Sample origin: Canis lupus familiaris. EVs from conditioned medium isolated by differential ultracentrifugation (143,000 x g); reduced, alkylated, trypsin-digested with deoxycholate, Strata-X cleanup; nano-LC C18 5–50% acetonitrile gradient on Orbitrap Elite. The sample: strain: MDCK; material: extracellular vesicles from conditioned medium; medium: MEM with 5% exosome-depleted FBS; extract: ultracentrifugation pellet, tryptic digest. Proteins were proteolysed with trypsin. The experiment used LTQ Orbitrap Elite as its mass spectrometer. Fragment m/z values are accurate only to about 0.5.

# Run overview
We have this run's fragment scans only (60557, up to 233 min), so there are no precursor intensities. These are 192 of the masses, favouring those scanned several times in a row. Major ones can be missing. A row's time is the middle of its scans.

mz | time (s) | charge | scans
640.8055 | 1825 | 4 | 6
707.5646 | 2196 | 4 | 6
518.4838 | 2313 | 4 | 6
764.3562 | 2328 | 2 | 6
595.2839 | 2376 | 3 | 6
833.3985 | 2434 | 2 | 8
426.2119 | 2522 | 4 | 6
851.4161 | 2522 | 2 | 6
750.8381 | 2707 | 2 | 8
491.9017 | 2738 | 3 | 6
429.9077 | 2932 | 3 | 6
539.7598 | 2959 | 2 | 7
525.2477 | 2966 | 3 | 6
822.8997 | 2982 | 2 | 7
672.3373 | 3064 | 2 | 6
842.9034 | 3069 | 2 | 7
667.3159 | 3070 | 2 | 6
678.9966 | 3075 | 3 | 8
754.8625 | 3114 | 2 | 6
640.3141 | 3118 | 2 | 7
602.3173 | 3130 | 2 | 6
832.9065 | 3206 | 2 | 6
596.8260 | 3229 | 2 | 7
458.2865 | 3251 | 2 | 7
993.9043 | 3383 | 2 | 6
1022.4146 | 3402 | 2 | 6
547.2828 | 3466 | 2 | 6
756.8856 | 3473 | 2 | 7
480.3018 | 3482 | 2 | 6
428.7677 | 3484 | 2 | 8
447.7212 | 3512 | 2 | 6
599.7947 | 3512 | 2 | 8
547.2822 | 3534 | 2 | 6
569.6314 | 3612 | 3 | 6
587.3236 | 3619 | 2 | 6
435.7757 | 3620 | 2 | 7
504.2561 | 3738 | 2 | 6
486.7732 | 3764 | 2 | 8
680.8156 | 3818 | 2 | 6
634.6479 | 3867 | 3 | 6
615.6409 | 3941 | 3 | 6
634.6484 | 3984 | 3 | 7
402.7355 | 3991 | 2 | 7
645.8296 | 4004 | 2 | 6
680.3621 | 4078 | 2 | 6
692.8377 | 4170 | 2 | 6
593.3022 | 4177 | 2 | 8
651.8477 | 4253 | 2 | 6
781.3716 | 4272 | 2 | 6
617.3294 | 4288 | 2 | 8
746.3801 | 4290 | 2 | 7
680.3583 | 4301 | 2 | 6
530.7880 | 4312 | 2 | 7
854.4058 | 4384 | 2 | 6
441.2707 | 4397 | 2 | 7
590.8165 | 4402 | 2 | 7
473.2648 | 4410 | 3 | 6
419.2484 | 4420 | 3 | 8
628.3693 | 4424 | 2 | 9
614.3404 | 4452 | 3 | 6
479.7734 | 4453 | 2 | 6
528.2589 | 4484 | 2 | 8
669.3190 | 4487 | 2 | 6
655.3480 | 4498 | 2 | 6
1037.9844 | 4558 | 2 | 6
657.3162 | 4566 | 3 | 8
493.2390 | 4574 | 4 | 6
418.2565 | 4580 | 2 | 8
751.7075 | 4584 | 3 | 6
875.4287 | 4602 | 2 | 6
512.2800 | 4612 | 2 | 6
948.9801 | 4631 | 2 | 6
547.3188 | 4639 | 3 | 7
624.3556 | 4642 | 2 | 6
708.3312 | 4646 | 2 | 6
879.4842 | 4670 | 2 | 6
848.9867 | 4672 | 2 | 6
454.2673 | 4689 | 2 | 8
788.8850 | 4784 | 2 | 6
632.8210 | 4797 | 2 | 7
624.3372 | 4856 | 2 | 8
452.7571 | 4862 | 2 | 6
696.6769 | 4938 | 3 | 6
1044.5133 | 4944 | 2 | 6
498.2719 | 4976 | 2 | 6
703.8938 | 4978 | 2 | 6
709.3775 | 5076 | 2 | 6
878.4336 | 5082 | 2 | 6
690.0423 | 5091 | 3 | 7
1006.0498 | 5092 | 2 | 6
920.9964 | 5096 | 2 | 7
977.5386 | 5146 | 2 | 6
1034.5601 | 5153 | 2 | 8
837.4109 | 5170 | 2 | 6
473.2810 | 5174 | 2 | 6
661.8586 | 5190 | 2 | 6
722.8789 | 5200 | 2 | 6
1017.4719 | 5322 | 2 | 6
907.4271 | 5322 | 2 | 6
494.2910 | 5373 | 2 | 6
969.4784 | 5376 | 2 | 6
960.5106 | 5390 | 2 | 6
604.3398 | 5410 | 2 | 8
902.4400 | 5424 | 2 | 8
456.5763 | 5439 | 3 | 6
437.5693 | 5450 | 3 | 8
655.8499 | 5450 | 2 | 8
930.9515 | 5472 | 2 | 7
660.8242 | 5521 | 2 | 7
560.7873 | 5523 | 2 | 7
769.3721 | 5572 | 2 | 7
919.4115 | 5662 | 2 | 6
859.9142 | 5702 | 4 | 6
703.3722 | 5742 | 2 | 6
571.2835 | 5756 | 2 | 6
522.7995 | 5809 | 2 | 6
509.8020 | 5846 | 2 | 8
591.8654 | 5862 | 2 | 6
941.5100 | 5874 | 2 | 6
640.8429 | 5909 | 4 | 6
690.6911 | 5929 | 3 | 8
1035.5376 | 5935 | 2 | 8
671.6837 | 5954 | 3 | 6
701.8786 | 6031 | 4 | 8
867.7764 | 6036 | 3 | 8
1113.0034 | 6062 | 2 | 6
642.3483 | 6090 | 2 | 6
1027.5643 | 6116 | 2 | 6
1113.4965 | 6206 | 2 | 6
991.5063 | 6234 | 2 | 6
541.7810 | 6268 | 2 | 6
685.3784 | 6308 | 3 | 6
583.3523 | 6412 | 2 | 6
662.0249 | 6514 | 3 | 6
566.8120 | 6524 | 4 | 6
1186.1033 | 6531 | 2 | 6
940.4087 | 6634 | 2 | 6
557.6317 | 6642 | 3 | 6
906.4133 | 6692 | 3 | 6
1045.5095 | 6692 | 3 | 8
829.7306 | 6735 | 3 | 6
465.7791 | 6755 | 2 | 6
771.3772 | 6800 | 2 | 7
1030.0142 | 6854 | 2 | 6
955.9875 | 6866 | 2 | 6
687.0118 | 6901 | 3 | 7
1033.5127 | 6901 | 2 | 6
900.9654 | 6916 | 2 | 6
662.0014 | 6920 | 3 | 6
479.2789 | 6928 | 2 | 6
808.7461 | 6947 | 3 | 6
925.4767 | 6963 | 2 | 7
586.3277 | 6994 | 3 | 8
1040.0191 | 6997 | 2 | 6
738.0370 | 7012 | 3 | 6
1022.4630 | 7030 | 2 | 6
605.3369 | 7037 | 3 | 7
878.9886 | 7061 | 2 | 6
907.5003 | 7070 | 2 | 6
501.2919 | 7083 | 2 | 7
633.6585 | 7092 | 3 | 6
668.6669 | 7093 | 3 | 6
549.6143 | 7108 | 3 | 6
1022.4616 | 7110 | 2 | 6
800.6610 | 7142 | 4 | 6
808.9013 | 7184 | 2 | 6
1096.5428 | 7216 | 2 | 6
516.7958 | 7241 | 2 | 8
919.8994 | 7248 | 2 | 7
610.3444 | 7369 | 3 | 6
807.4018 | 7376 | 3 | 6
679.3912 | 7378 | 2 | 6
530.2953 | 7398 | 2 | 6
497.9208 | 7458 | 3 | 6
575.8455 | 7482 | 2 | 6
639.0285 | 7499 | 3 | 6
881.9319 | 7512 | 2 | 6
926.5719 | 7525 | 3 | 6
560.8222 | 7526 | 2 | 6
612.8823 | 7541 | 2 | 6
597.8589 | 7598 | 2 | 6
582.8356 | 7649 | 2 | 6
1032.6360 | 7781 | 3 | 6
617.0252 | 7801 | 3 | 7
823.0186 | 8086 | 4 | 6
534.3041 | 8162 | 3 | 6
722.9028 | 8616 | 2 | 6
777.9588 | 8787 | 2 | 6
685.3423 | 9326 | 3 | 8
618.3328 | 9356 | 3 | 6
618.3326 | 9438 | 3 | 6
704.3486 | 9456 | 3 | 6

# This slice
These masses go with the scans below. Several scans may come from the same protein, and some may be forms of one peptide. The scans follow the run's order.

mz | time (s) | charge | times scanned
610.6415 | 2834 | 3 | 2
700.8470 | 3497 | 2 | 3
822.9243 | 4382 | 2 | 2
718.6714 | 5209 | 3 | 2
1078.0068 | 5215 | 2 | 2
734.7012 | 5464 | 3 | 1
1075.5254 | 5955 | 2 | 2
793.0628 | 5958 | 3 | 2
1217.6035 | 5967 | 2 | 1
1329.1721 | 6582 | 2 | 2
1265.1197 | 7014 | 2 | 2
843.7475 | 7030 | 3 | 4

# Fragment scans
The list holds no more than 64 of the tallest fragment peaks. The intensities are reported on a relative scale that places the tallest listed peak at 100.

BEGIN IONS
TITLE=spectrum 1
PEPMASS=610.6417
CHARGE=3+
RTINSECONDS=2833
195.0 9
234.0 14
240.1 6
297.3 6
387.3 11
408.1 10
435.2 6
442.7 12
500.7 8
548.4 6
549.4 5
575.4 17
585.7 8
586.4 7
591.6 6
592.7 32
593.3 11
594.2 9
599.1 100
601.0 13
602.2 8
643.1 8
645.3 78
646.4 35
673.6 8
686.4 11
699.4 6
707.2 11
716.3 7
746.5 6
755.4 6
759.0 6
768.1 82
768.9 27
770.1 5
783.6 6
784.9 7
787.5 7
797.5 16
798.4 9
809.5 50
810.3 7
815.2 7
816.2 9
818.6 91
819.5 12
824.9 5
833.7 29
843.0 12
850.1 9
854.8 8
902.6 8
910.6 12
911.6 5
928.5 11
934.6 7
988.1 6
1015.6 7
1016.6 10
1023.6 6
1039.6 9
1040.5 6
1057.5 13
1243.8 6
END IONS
Candidate: GHTYEQVLEKPGSQEK - confident
From: Uncharacterized protein (A0A8C0Q9Q5)
What each peak is: 818.6 -> y14^2; 768.1 -> y13^2; 645.3 -> y6; 809.5 -> y14-18^2; 646.4 -> y6 iso1; 797.5 -> b7-18; 1057.5 -> b9; 442.7 -> y8-18^2; 910.6 -> b8-18; 928.5 -> b8; 387.3 -> y7^2 or y3-17; 593.3 -> b10^2; 686.4 -> y12^2; 408.1 -> b7^2; 195.0 -> b2; 1039.6 -> b9-18; 902.6 -> y8; 1015.6 -> y9; 716.3 -> b6; 755.4 -> y7-18; 699.4 -> b6-17; 759.0 -> y13-18^2; 548.4 -> y5; 911.6 -> b8-18 iso1

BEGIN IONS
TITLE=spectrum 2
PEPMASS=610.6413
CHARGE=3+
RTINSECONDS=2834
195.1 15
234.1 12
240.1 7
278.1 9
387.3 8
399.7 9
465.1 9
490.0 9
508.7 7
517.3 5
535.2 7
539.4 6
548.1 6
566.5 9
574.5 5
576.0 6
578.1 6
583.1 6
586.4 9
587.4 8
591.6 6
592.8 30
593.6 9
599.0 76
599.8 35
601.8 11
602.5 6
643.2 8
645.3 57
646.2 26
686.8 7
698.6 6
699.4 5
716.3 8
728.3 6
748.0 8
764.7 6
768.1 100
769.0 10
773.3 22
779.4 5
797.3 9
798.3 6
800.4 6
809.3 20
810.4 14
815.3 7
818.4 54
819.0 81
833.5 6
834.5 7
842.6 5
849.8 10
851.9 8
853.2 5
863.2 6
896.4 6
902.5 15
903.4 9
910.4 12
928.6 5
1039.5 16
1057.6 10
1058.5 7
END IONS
Same precursor as scan 1 and at about the same time. The peaks in common include scan 1's b2, b6, b8, b9, y6, y8, y13^2 and y14^2.
Candidate: GHTYEQVLEKPGSQEK - confident
From: Uncharacterized protein (A0A8C0Q9Q5)
What each peak is: 768.1 -> y13^2; 645.3 -> y6; 818.4 -> y14^2; 646.2 -> y6 iso1; 773.3 -> y7; 1039.5 -> b9-18; 195.1 -> b2; 902.5 -> y8; 1057.6 -> b9; 278.1 -> b3-18; 797.3 -> b7-18; 903.4 -> y8 iso1; 465.1 -> b8^2; 716.3 -> b6; 1058.5 -> b9 iso1; 815.3 -> b7; 842.6 -> b15^2; 928.6 -> b8

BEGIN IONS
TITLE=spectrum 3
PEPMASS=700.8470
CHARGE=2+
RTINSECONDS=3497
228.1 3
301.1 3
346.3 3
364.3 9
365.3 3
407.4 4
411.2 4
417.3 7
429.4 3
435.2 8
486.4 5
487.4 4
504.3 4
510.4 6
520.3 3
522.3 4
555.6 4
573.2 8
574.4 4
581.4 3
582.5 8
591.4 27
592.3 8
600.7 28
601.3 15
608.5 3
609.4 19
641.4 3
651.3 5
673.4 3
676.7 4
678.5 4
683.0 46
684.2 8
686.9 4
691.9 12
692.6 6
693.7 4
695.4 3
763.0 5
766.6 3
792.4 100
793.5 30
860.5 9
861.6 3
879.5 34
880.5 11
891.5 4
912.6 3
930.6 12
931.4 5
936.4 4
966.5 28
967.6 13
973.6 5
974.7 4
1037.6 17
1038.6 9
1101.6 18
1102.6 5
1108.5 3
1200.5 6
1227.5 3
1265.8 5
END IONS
Candidate: SLYASSPGGAYATR - confident
From: Vimentin (VIM, A0A8C0N8E3)
What each peak is: 792.4 -> y8; 879.5 -> y9; 793.5 -> y8 iso1; 600.7 -> y12^2; 966.5 -> y10; 591.4 -> b6-18; 609.4 -> b6; 1037.6 -> y11; 967.6 -> y10 iso1; 691.9 -> prec-18^2; 880.5 -> y9 iso1; 364.3 -> b3; 1038.6 -> y11 iso1; 592.3 -> b6-18 iso1; 435.2 -> b4; 417.3 -> b4-18; 1200.5 -> y12; 510.4 -> y4; 891.5 -> b10; 522.3 -> b5; 504.3 -> b5-18; 407.4 -> a4; 346.3 -> b3-18; 365.3 -> b3 iso1; 695.4 -> y7

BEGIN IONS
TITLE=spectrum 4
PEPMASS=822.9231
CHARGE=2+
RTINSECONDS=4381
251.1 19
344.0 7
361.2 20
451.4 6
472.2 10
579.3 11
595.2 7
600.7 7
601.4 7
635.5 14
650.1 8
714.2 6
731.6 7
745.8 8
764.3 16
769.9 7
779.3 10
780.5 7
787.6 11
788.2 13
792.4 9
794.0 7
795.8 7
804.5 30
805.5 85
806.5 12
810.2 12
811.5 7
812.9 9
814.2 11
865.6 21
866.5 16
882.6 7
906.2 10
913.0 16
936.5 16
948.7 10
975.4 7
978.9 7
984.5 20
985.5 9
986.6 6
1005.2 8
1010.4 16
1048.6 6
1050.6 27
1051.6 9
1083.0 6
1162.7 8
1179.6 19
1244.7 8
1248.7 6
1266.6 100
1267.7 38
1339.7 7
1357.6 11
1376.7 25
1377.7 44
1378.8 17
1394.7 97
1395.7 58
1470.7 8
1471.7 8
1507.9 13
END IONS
Candidate: HLQSENATEYAILR - confident
From: Uncharacterized protein (A0A8C0Q9Q5)
What each peak is: 1266.6 -> y11; 1394.7 -> y12; 1395.7 -> y12 iso1; 1377.7 -> y12-17; 1267.7 -> y11 iso1; 1050.6 -> y9; 1376.7 -> y12-18; 865.6 -> y7; 361.2 -> b3-18; 1179.6 -> y10; 251.1 -> b2; 1378.8 -> y12-17 iso1; 764.3 -> y6; 936.5 -> y8; 1010.4 -> b9; 635.5 -> y5; 1507.9 -> y13; 814.2 -> prec-18^2; 1357.6 -> b12; 472.2 -> y4; 1051.6 -> y9 iso1; 1244.7 -> b11; 1470.7 -> b13; 1471.7 -> b13 iso1; 1339.7 -> b12-18; 595.2 -> b5; 1248.7 -> y11-18

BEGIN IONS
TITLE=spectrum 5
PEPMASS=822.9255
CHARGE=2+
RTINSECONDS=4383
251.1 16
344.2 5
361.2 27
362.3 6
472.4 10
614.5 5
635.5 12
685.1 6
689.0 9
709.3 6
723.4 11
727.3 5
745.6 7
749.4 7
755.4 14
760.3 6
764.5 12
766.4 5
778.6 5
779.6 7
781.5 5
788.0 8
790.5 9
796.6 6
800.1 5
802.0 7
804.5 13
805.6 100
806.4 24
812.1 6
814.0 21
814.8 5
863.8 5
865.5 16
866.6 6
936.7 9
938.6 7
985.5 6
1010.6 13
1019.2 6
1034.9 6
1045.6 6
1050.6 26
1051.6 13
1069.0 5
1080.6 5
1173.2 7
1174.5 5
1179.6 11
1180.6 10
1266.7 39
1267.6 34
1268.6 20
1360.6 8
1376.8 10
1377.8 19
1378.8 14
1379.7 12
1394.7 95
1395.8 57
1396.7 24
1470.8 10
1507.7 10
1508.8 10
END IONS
The same precursor as scan 4 and at about the same time. Recurring here: scan 4's y6, y7, y8, y9, y10, y11, y12 and y13.
Candidate: HLQSENATEYAILR - confident
From: Uncharacterized protein (A0A8C0Q9Q5)
What each peak is: 1394.7 -> y12; 1395.8 -> y12 iso1; 1266.7 -> y11; 1267.6 -> y11 iso1; 361.2 -> b3-18; 1050.6 -> y9; 814.0 -> prec-18^2; 1377.8 -> y12-17; 251.1 -> b2; 865.5 -> y7; 1378.8 -> y12-17 iso1; 1051.6 -> y9 iso1; 1010.6 -> b9; 635.5 -> y5; 764.5 -> y6; 1179.6 -> y10; 1470.8 -> b13; 1507.7 -> y13; 1376.8 -> y12-18; 472.4 -> y4; 1180.6 -> y10 iso1; 1508.8 -> y13 iso1; 936.7 -> y8; 689.0 -> y12-18^2; 709.3 -> b6; 866.6 -> y7 iso1

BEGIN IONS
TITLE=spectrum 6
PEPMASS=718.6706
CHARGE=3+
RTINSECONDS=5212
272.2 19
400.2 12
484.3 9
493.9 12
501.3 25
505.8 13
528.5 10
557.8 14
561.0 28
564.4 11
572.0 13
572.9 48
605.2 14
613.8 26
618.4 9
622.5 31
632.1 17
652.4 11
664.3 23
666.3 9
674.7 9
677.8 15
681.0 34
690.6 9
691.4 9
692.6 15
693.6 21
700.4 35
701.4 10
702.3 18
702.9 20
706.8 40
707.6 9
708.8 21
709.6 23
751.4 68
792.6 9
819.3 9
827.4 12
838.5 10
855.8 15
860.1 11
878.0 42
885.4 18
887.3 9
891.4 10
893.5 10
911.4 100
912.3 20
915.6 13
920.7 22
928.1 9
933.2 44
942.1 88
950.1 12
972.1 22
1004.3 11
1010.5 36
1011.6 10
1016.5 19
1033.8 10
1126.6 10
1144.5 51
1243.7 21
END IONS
Candidate: ESSLHYADIQVC[+57.0215]SYTQPR - fairly confident
From: Uncharacterized protein (A0A8C0Q9Q5)
What each peak is: 911.4 -> y7; 942.1 -> b16^2; 751.4 -> y6; 1144.5 -> b10; 572.9 -> b10^2; 933.2 -> b16-18^2; 878.0 -> b15^2; 1010.5 -> y8; 622.5 -> b11^2; 501.3 -> y4; 664.3 -> y5; 1243.7 -> b11; 912.3 -> y7 iso1; 272.2 -> y2; 1016.5 -> b9; 885.4 -> b8-18; 702.3 -> b12^2; 505.8 -> y8^2; 827.4 -> b14^2; 400.2 -> y3; 1011.6 -> y8 iso1; 484.3 -> y4-17

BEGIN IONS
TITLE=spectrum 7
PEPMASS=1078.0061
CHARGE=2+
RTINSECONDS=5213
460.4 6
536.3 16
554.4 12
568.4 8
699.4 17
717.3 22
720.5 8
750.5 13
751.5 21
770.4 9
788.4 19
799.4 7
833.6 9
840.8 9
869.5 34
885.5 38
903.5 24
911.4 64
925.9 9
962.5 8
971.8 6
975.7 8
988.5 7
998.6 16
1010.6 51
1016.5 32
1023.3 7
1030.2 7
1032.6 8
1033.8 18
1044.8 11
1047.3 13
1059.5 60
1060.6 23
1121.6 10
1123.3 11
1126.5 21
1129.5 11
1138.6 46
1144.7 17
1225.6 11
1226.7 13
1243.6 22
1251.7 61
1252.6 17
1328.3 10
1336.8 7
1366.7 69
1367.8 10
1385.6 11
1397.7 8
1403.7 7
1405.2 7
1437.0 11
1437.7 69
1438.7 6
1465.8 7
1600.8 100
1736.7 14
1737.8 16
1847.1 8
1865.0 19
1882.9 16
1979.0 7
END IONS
Candidate: ESSLHYADIQVC[+57.0215]SYTQPR as its M+1 isotope - confident
From: Uncharacterized protein (A0A8C0Q9Q5)
What each peak is: 1600.8 -> y13; 1366.7 -> y11; 1437.7 -> y12; 911.4 -> y7; 1251.7 -> y10; 1010.6 -> y8; 1138.6 -> y9; 885.5 -> b8-18; 869.5 -> y14^2; 1016.5 -> b9; 903.5 -> b8; 1243.6 -> b11; 717.3 -> b6; 751.5 -> y6; 1865.0 -> b16-18; 788.4 -> b7; 1144.7 -> b10; 1252.6 -> y10 iso1; 699.4 -> b6-18; 536.3 -> b5-18; 998.6 -> b9-18; 1882.9 -> b16; 554.4 -> b5; 1385.6 -> b12-18; 1121.6 -> y9-17; 1367.8 -> y11 iso1; 770.4 -> b7-18; 925.9 -> y15^2; 1403.7 -> b12; 988.5 -> a9; 1438.7 -> y12 iso1

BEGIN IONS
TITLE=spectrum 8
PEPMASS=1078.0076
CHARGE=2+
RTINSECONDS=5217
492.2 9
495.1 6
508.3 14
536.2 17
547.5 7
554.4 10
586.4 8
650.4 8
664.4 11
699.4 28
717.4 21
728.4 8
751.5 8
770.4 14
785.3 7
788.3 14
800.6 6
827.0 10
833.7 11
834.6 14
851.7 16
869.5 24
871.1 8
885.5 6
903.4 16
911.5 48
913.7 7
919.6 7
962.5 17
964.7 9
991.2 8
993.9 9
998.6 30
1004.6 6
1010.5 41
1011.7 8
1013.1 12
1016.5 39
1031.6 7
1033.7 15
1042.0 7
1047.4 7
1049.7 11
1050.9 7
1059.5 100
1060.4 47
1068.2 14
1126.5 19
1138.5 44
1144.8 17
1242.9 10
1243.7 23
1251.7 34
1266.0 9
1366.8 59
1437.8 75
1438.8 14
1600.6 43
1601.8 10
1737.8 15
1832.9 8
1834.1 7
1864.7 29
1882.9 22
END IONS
Candidate: ESSLHYADIQVC[+57.0215]SYTQPR as its M+1 isotope - confident
From: Uncharacterized protein (A0A8C0Q9Q5)
What each peak is: 1437.8 -> y12; 1366.8 -> y11; 911.5 -> y7; 1138.5 -> y9; 1600.6 -> y13; 1010.5 -> y8; 1016.5 -> b9; 1251.7 -> y10; 998.6 -> b9-18; 699.4 -> b6-18; 869.5 -> y14^2; 1243.7 -> b11; 1882.9 -> b16; 717.4 -> b6; 536.2 -> b5-18; 903.4 -> b8; 1737.8 -> y14; 1438.8 -> y12 iso1; 770.4 -> b7-18; 788.3 -> b7; 1013.1 -> y17^2; 664.4 -> y5; 554.4 -> b5; 1601.8 -> y13 iso1; 751.5 -> y6; 1011.7 -> y8 iso1; 1832.9 -> y15-18; 885.5 -> b8-18

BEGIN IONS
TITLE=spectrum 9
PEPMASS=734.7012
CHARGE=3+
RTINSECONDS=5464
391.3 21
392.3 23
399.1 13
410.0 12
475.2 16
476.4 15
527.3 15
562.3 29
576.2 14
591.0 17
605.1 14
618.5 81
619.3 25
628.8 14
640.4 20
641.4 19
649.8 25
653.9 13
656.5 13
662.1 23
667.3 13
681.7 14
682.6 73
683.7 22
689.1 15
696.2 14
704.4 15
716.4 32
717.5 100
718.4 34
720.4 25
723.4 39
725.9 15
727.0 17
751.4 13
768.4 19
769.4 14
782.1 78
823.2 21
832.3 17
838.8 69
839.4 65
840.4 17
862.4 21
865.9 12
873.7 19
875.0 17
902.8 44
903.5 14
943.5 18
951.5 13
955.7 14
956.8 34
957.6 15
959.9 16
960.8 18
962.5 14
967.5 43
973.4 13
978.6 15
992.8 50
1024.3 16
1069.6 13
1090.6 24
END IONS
Candidate: KLHDEEIQELQAQIQDQH - confident
From: Vimentin (VIM, A0A8C0N8E3)
What each peak is: 618.5 -> b10^2; 782.1 -> b13^2; 682.6 -> b11^2; 838.8 -> b14^2; 839.4 -> y7; 902.8 -> b15^2; 967.5 -> y8; 640.4 -> y5; 768.4 -> y6; 840.4 -> y7 iso1; 1024.3 -> b17^2; 959.9 -> b16^2; 527.3 -> y4; 725.9 -> y12^2; 399.1 -> y3; 751.4 -> y6-17

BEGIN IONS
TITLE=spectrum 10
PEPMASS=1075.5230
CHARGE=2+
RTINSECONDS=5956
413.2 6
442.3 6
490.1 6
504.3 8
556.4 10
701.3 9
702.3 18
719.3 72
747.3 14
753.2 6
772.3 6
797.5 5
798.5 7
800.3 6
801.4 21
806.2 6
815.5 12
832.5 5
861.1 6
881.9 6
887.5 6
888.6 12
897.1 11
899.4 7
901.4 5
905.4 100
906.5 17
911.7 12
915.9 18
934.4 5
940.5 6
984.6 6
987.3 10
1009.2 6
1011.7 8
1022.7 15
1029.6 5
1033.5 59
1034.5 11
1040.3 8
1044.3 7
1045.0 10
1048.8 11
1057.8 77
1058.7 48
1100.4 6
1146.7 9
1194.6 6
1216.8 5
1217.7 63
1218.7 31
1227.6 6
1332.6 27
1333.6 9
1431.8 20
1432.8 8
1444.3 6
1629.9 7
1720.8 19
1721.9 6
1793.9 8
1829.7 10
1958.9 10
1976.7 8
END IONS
Candidate: QSLTC[+57.0215]EVDALKGTNESLER - confident
From: Vimentin (VIM, A0A8C0N8E3)
What each peak is: 905.4 -> y8; 719.3 -> b6; 1217.7 -> y11; 1033.5 -> y9; 1218.7 -> y11 iso1; 1332.6 -> y12; 801.4 -> b7-17; 1431.8 -> y13; 1720.8 -> y15; 702.3 -> b6-17 or b13^2; 906.5 -> y8 iso1; 747.3 -> y6; 911.7 -> y16^2; 1034.5 -> y9 iso1; 1958.9 -> b18-17; 701.3 -> b6-18; 1333.6 -> y12 iso1; 1146.7 -> y10; 1432.8 -> y13 iso1; 1011.7 -> y18^2; 504.3 -> y4; 861.1 -> y15^2; 413.2 -> b4-17; 1227.6 -> b11-18; 1721.9 -> y15 iso1; 800.3 -> b7-18; 1100.4 -> b10-17; 887.5 -> y8-18

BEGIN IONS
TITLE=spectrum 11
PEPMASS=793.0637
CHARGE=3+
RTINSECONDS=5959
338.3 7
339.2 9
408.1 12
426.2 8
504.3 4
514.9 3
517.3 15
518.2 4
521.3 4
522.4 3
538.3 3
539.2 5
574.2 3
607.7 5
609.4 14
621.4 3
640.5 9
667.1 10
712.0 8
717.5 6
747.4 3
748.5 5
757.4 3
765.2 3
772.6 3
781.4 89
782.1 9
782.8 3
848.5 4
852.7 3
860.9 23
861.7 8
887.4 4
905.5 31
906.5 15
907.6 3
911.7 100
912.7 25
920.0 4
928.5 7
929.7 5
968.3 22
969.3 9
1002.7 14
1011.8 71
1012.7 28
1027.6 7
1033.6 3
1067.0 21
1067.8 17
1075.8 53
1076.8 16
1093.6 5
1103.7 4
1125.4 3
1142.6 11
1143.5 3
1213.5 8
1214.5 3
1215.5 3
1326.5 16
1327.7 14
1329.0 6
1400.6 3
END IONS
Against scan 10, the neutral mass is about 227.14 Da heavier. Recurring here: scan 10's y4, y6, y8, y9, y15^2, y16^2 and y18^2.
Candidate: QVQSLTC[+57.0215]EVDALKGTNESLER - confident
From: Vimentin (VIM, A0A8C0N8E3)
What each peak is: 911.7 -> y16^2; 781.4 -> y14^2; 1011.8 -> y18^2; 1075.8 -> y19^2; 905.5 -> y8; 860.9 -> y15^2; 968.3 -> y17^2; 906.5 -> y8 iso1; 517.3 -> y9^2; 609.4 -> y11^2; 1002.7 -> y18-18^2; 1142.6 -> b10-18; 667.1 -> y12^2; 339.2 -> b3-17; 426.2 -> b4-17; 1213.5 -> b11-18; 1027.6 -> b9-18; 338.3 -> b3-18; 539.2 -> b5-17; 887.4 -> y8-18; 848.5 -> y7; 504.3 -> y4; 747.4 -> y6; 538.3 -> b5-18; 1125.4 -> y20^2; 1143.5 -> b10-18 iso1; 1033.6 -> y9; 1214.5 -> b11-18 iso1

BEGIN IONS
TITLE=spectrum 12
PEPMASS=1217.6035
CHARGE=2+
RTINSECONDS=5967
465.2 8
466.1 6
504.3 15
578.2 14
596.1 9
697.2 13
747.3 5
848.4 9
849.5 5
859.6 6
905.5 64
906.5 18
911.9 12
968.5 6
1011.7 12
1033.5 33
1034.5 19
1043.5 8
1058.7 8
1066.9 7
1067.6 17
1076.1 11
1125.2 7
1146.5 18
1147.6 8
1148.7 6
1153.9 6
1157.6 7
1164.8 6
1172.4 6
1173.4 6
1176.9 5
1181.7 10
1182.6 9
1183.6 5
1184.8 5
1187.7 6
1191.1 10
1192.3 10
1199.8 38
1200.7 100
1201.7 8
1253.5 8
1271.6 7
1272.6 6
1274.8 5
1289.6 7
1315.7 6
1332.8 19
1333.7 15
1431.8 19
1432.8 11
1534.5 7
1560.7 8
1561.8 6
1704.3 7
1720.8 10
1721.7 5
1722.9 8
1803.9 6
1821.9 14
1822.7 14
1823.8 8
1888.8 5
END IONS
Against scan 11, the neutral mass is about 57.02 Da heavier. The peaks in common include that scan's y4, y6, y7, y8, y9, y16^2, y18^2 and y20^2.
Candidate: [+57.0215]-QVQSLTC[+57.0215]EVDALKGTNESLER - leaning
From: Vimentin (VIM, A0A8C0N8E3), if the peptide is right
What each peak is: 1200.7 -> y11-17; 905.5 -> y8; 1033.5 -> y9; 1332.8 -> y12; 1034.5 -> y9 iso1; 1431.8 -> y13; 906.5 -> y8 iso1; 1146.5 -> y10; 504.3 -> y4; 1333.7 -> y12 iso1; 1821.9 -> y16; 1822.7 -> y16 iso1; 697.2 -> b6-17; 911.9 -> y16^2; 1011.7 -> y18^2; 1432.8 -> y13 iso1; 1720.8 -> y15; 848.4 -> y7; 1201.7 -> y11-17 iso1; 1560.7 -> y14; 1147.6 -> y10 iso1; 1125.2 -> y20^2; 1271.6 -> b11-17; 1803.9 -> y16-18; 1315.7 -> y12-17; 1272.6 -> b11-17 iso1; 1561.8 -> y14 iso1; 849.5 -> y7 iso1; 1721.7 -> y15 iso1; 747.3 -> y6

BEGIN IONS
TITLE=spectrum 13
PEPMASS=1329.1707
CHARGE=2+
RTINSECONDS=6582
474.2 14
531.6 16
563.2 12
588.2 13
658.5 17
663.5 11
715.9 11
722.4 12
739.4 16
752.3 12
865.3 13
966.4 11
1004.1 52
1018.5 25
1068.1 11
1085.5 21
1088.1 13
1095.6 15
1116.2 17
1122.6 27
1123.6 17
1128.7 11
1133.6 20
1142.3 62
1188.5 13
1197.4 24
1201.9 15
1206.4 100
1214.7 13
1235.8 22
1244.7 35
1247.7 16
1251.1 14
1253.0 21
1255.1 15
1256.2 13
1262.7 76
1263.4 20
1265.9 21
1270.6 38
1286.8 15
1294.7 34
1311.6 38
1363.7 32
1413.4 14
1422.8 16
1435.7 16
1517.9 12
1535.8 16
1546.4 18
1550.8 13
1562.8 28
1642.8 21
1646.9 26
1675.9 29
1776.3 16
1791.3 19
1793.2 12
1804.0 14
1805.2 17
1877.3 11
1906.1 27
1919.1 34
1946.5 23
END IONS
Against scan 9, this peptide measures about 455.25 Da heavier. Moved by the same mass: that scan's y5 to 1095.6 (y9 here), y7 to 1294.7 (y11 here), y8 to 1422.8 (y12 here).
Candidate: KLHDEEIQELQAQIQDQHVQID - confident
From: Vimentin (VIM, A0A8C0N8E3)
What each peak is: 1206.4 -> b20^2; 1262.7 -> b21^2; 1142.3 -> b19^2; 1919.1 -> b16; 1294.7 -> y11; 1363.7 -> b11; 1675.9 -> b14; 1562.8 -> b13; 1906.1 -> y16; 1122.6 -> b9; 1018.5 -> y17^2; 1235.8 -> b10; 1805.2 -> b15 iso1; 1123.6 -> b9 iso1; 739.4 -> y6; 1535.8 -> y13; 1422.8 -> y12; 1095.6 -> y9; 474.2 -> y4; 1804.0 -> b15; 1517.9 -> y13-18; 752.3 -> b6; 722.4 -> y6-17

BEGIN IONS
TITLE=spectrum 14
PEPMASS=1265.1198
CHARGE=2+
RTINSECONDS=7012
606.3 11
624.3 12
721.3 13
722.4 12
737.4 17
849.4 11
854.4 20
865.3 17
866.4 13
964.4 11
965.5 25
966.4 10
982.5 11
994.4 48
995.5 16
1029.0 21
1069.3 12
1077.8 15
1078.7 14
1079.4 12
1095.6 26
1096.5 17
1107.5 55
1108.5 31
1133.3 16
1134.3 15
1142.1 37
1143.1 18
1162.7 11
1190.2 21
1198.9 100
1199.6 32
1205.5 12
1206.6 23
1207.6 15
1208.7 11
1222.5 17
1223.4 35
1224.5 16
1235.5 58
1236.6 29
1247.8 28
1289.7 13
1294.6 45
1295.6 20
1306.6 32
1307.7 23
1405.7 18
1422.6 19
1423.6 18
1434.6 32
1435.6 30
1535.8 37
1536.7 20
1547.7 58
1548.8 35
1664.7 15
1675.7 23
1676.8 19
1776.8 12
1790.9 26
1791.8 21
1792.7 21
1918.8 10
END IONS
Relative to scan 13, the neutral mass is about 128.10 Da lighter. Recurring here: scan 13's y9, y11, y12 and y13. Shifted by that mass: scan 13's b6 to 624.3 (b5 here), b9 to 994.4 (b8 here), b10 to 1107.5 (b9 here), b11 to 1235.5 (b10 here), b13 to 1434.6 (b12 here).
Candidate: LHDEEIQELQAQIQDQHVQID - confident
From: Vimentin (VIM, A0A8C0N8E3)
What each peak is: 1198.9 -> b20^2; 1235.5 -> b10; 1547.7 -> b13; 1107.5 -> b9; 994.4 -> b8; 1294.6 -> y11; 1535.8 -> y13; 1142.1 -> b19^2; 1548.8 -> b13 iso1; 1306.6 -> b11; 1434.6 -> b12; 1199.6 -> y20-18^2; 1108.5 -> b9 iso1; 1435.6 -> b12 iso1; 1236.6 -> b10 iso1; 1790.9 -> b15; 1095.6 -> y9; 965.5 -> y8-17; 1307.7 -> b11 iso1; 1675.7 -> b14; 1206.6 -> y10-17; 1791.8 -> b15 iso1; 1295.6 -> y11 iso1; 1536.7 -> y13 iso1; 854.4 -> y7; 1422.6 -> y12; 1676.8 -> b14 iso1; 1405.7 -> y12-17; 1423.6 -> y12 iso1; 737.4 -> b6; 1096.5 -> y9 iso1; 865.3 -> b7; 995.5 -> b8 iso1; 1664.7 -> y14; 1207.6 -> y10-17 iso1; 721.3 -> y6-18; 1079.4 -> a9; 1205.5 -> y10-18; 624.3 -> b5; 982.5 -> y8; 964.4 -> y8-18; 606.3 -> b5-18; 1918.8 -> b16

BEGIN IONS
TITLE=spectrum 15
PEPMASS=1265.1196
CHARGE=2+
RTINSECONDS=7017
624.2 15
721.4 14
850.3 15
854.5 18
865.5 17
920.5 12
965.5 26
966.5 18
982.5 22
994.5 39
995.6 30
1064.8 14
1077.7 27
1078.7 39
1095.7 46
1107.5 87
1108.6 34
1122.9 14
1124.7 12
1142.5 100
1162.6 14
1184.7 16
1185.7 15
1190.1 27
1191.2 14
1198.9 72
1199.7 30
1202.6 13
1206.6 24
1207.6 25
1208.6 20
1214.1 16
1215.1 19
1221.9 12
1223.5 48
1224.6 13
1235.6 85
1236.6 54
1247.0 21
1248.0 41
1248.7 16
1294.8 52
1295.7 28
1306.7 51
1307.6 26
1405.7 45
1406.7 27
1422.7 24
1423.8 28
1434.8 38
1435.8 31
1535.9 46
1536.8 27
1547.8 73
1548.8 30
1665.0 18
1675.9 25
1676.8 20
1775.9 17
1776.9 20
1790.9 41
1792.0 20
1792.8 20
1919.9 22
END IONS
The same precursor as scan 14 and at about the same time. Recurring here: that scan's b20^2, y7, y8, y9, y11, y12, y13 and y14.
Candidate: LHDEEIQELQAQIQDQHVQID - confident
From: Vimentin (VIM, A0A8C0N8E3)
What each peak is: 1107.5 -> b9; 1235.6 -> b10; 1547.8 -> b13; 1198.9 -> b20^2; 1236.6 -> b10 iso1; 1294.8 -> y11; 1306.7 -> b11; 1223.5 -> y10; 1535.9 -> y13; 1095.7 -> y9; 1790.9 -> b15; 994.5 -> b8; 1434.8 -> b12; 1108.6 -> b9 iso1; 1435.8 -> b12 iso1; 1548.8 -> b13 iso1; 995.6 -> b8 iso1; 1295.7 -> y11 iso1; 1536.8 -> y13 iso1; 965.5 -> y8-17; 1307.6 -> b11 iso1; 1207.6 -> a10; 1675.9 -> b14; 1206.6 -> y10-17; 1422.7 -> y12; 982.5 -> y8; 1792.0 -> b15 iso1; 1776.9 -> y15-17 iso1; 1676.8 -> b14 iso1; 854.5 -> y7; 1665.0 -> y14; 1775.9 -> y15-17; 865.5 -> b7; 624.2 -> b5; 721.4 -> y6-18; 1224.6 -> y10 iso1

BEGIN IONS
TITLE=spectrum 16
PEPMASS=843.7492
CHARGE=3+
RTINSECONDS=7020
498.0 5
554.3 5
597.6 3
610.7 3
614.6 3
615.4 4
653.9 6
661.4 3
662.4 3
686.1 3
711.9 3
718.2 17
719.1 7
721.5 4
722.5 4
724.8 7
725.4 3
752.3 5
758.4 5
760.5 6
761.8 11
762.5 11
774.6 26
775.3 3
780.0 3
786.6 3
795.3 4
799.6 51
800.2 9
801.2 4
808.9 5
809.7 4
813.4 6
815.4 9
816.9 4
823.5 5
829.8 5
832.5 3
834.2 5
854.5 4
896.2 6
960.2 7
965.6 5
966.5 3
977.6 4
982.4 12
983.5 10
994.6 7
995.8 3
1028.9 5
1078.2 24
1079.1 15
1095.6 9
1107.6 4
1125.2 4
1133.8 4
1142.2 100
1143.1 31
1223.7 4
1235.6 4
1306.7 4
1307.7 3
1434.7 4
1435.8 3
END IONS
The same neutral mass as scan 14, at another charge and at about the same time. The peaks in common include that scan's b9, b10, b11, b12, b19^2, y7, y8 and y9.
Candidate: LHDEEIQELQAQIQDQHVQID - confident
From: Vimentin (VIM, A0A8C0N8E3)
What each peak is: 1142.2 -> b19^2; 799.6 -> b20^3; 774.6 -> b13^2; 1078.2 -> b18^2; 718.2 -> b12^2; 982.4 -> y8; 761.8 -> b19^3; 1095.6 -> y9; 960.2 -> b16^2; 994.6 -> b8; 653.9 -> b11^2; 1306.7 -> b11; 1434.7 -> b12; 854.5 -> y7; 721.5 -> y6-18; 1223.7 -> y10; 1235.6 -> b10; 1107.6 -> b9; 1307.7 -> b11 iso1; 1435.8 -> b12 iso1; 711.9 -> y12^2; 995.8 -> b8 iso1

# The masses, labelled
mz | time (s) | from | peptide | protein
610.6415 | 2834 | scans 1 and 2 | GHTYEQVLEKPGSQEK | Uncharacterized protein (A0A8C0Q9Q5)
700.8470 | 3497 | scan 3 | SLYASSPGGAYATR | VIM
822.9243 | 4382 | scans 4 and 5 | HLQSENATEYAILR | Uncharacterized protein (A0A8C0Q9Q5)
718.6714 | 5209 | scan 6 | ESSLHYADIQVC[+57.0215]SYTQPR | Uncharacterized protein (A0A8C0Q9Q5)
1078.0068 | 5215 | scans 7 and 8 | ESSLHYADIQVC[+57.0215]SYTQPR as its M+1 isotope | Uncharacterized protein (A0A8C0Q9Q5)
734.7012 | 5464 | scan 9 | KLHDEEIQELQAQIQDQH | VIM
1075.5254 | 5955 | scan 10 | QSLTC[+57.0215]EVDALKGTNESLER | VIM
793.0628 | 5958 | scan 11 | QVQSLTC[+57.0215]EVDALKGTNESLER | VIM
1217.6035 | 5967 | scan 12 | [+57.0215]-QVQSLTC[+57.0215]EVDALKGTNESLER (uncertain) | VIM, if the peptide is right
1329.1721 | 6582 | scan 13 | KLHDEEIQELQAQIQDQHVQID | VIM
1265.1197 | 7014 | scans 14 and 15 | LHDEEIQELQAQIQDQHVQID | VIM
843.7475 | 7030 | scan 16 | LHDEEIQELQAQIQDQHVQID | VIM

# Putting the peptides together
- Scans 1, 2, 4, 5, 6, 7 and 8: 3 peptides of Uncharacterized protein (A0A8C0Q9Q5). These scans cover residues 50-65, 73-90 and 97-110 of its 126 residues.
- Scans 3, 9, 10, 11, 13, 14, 15 and 16: 6 peptides of Vimentin (VIM, A0A8C0N8E3). These scans cover residues 51-64, 236-257 and 322-342 of its 466 residues. Scan 12 may belong here too.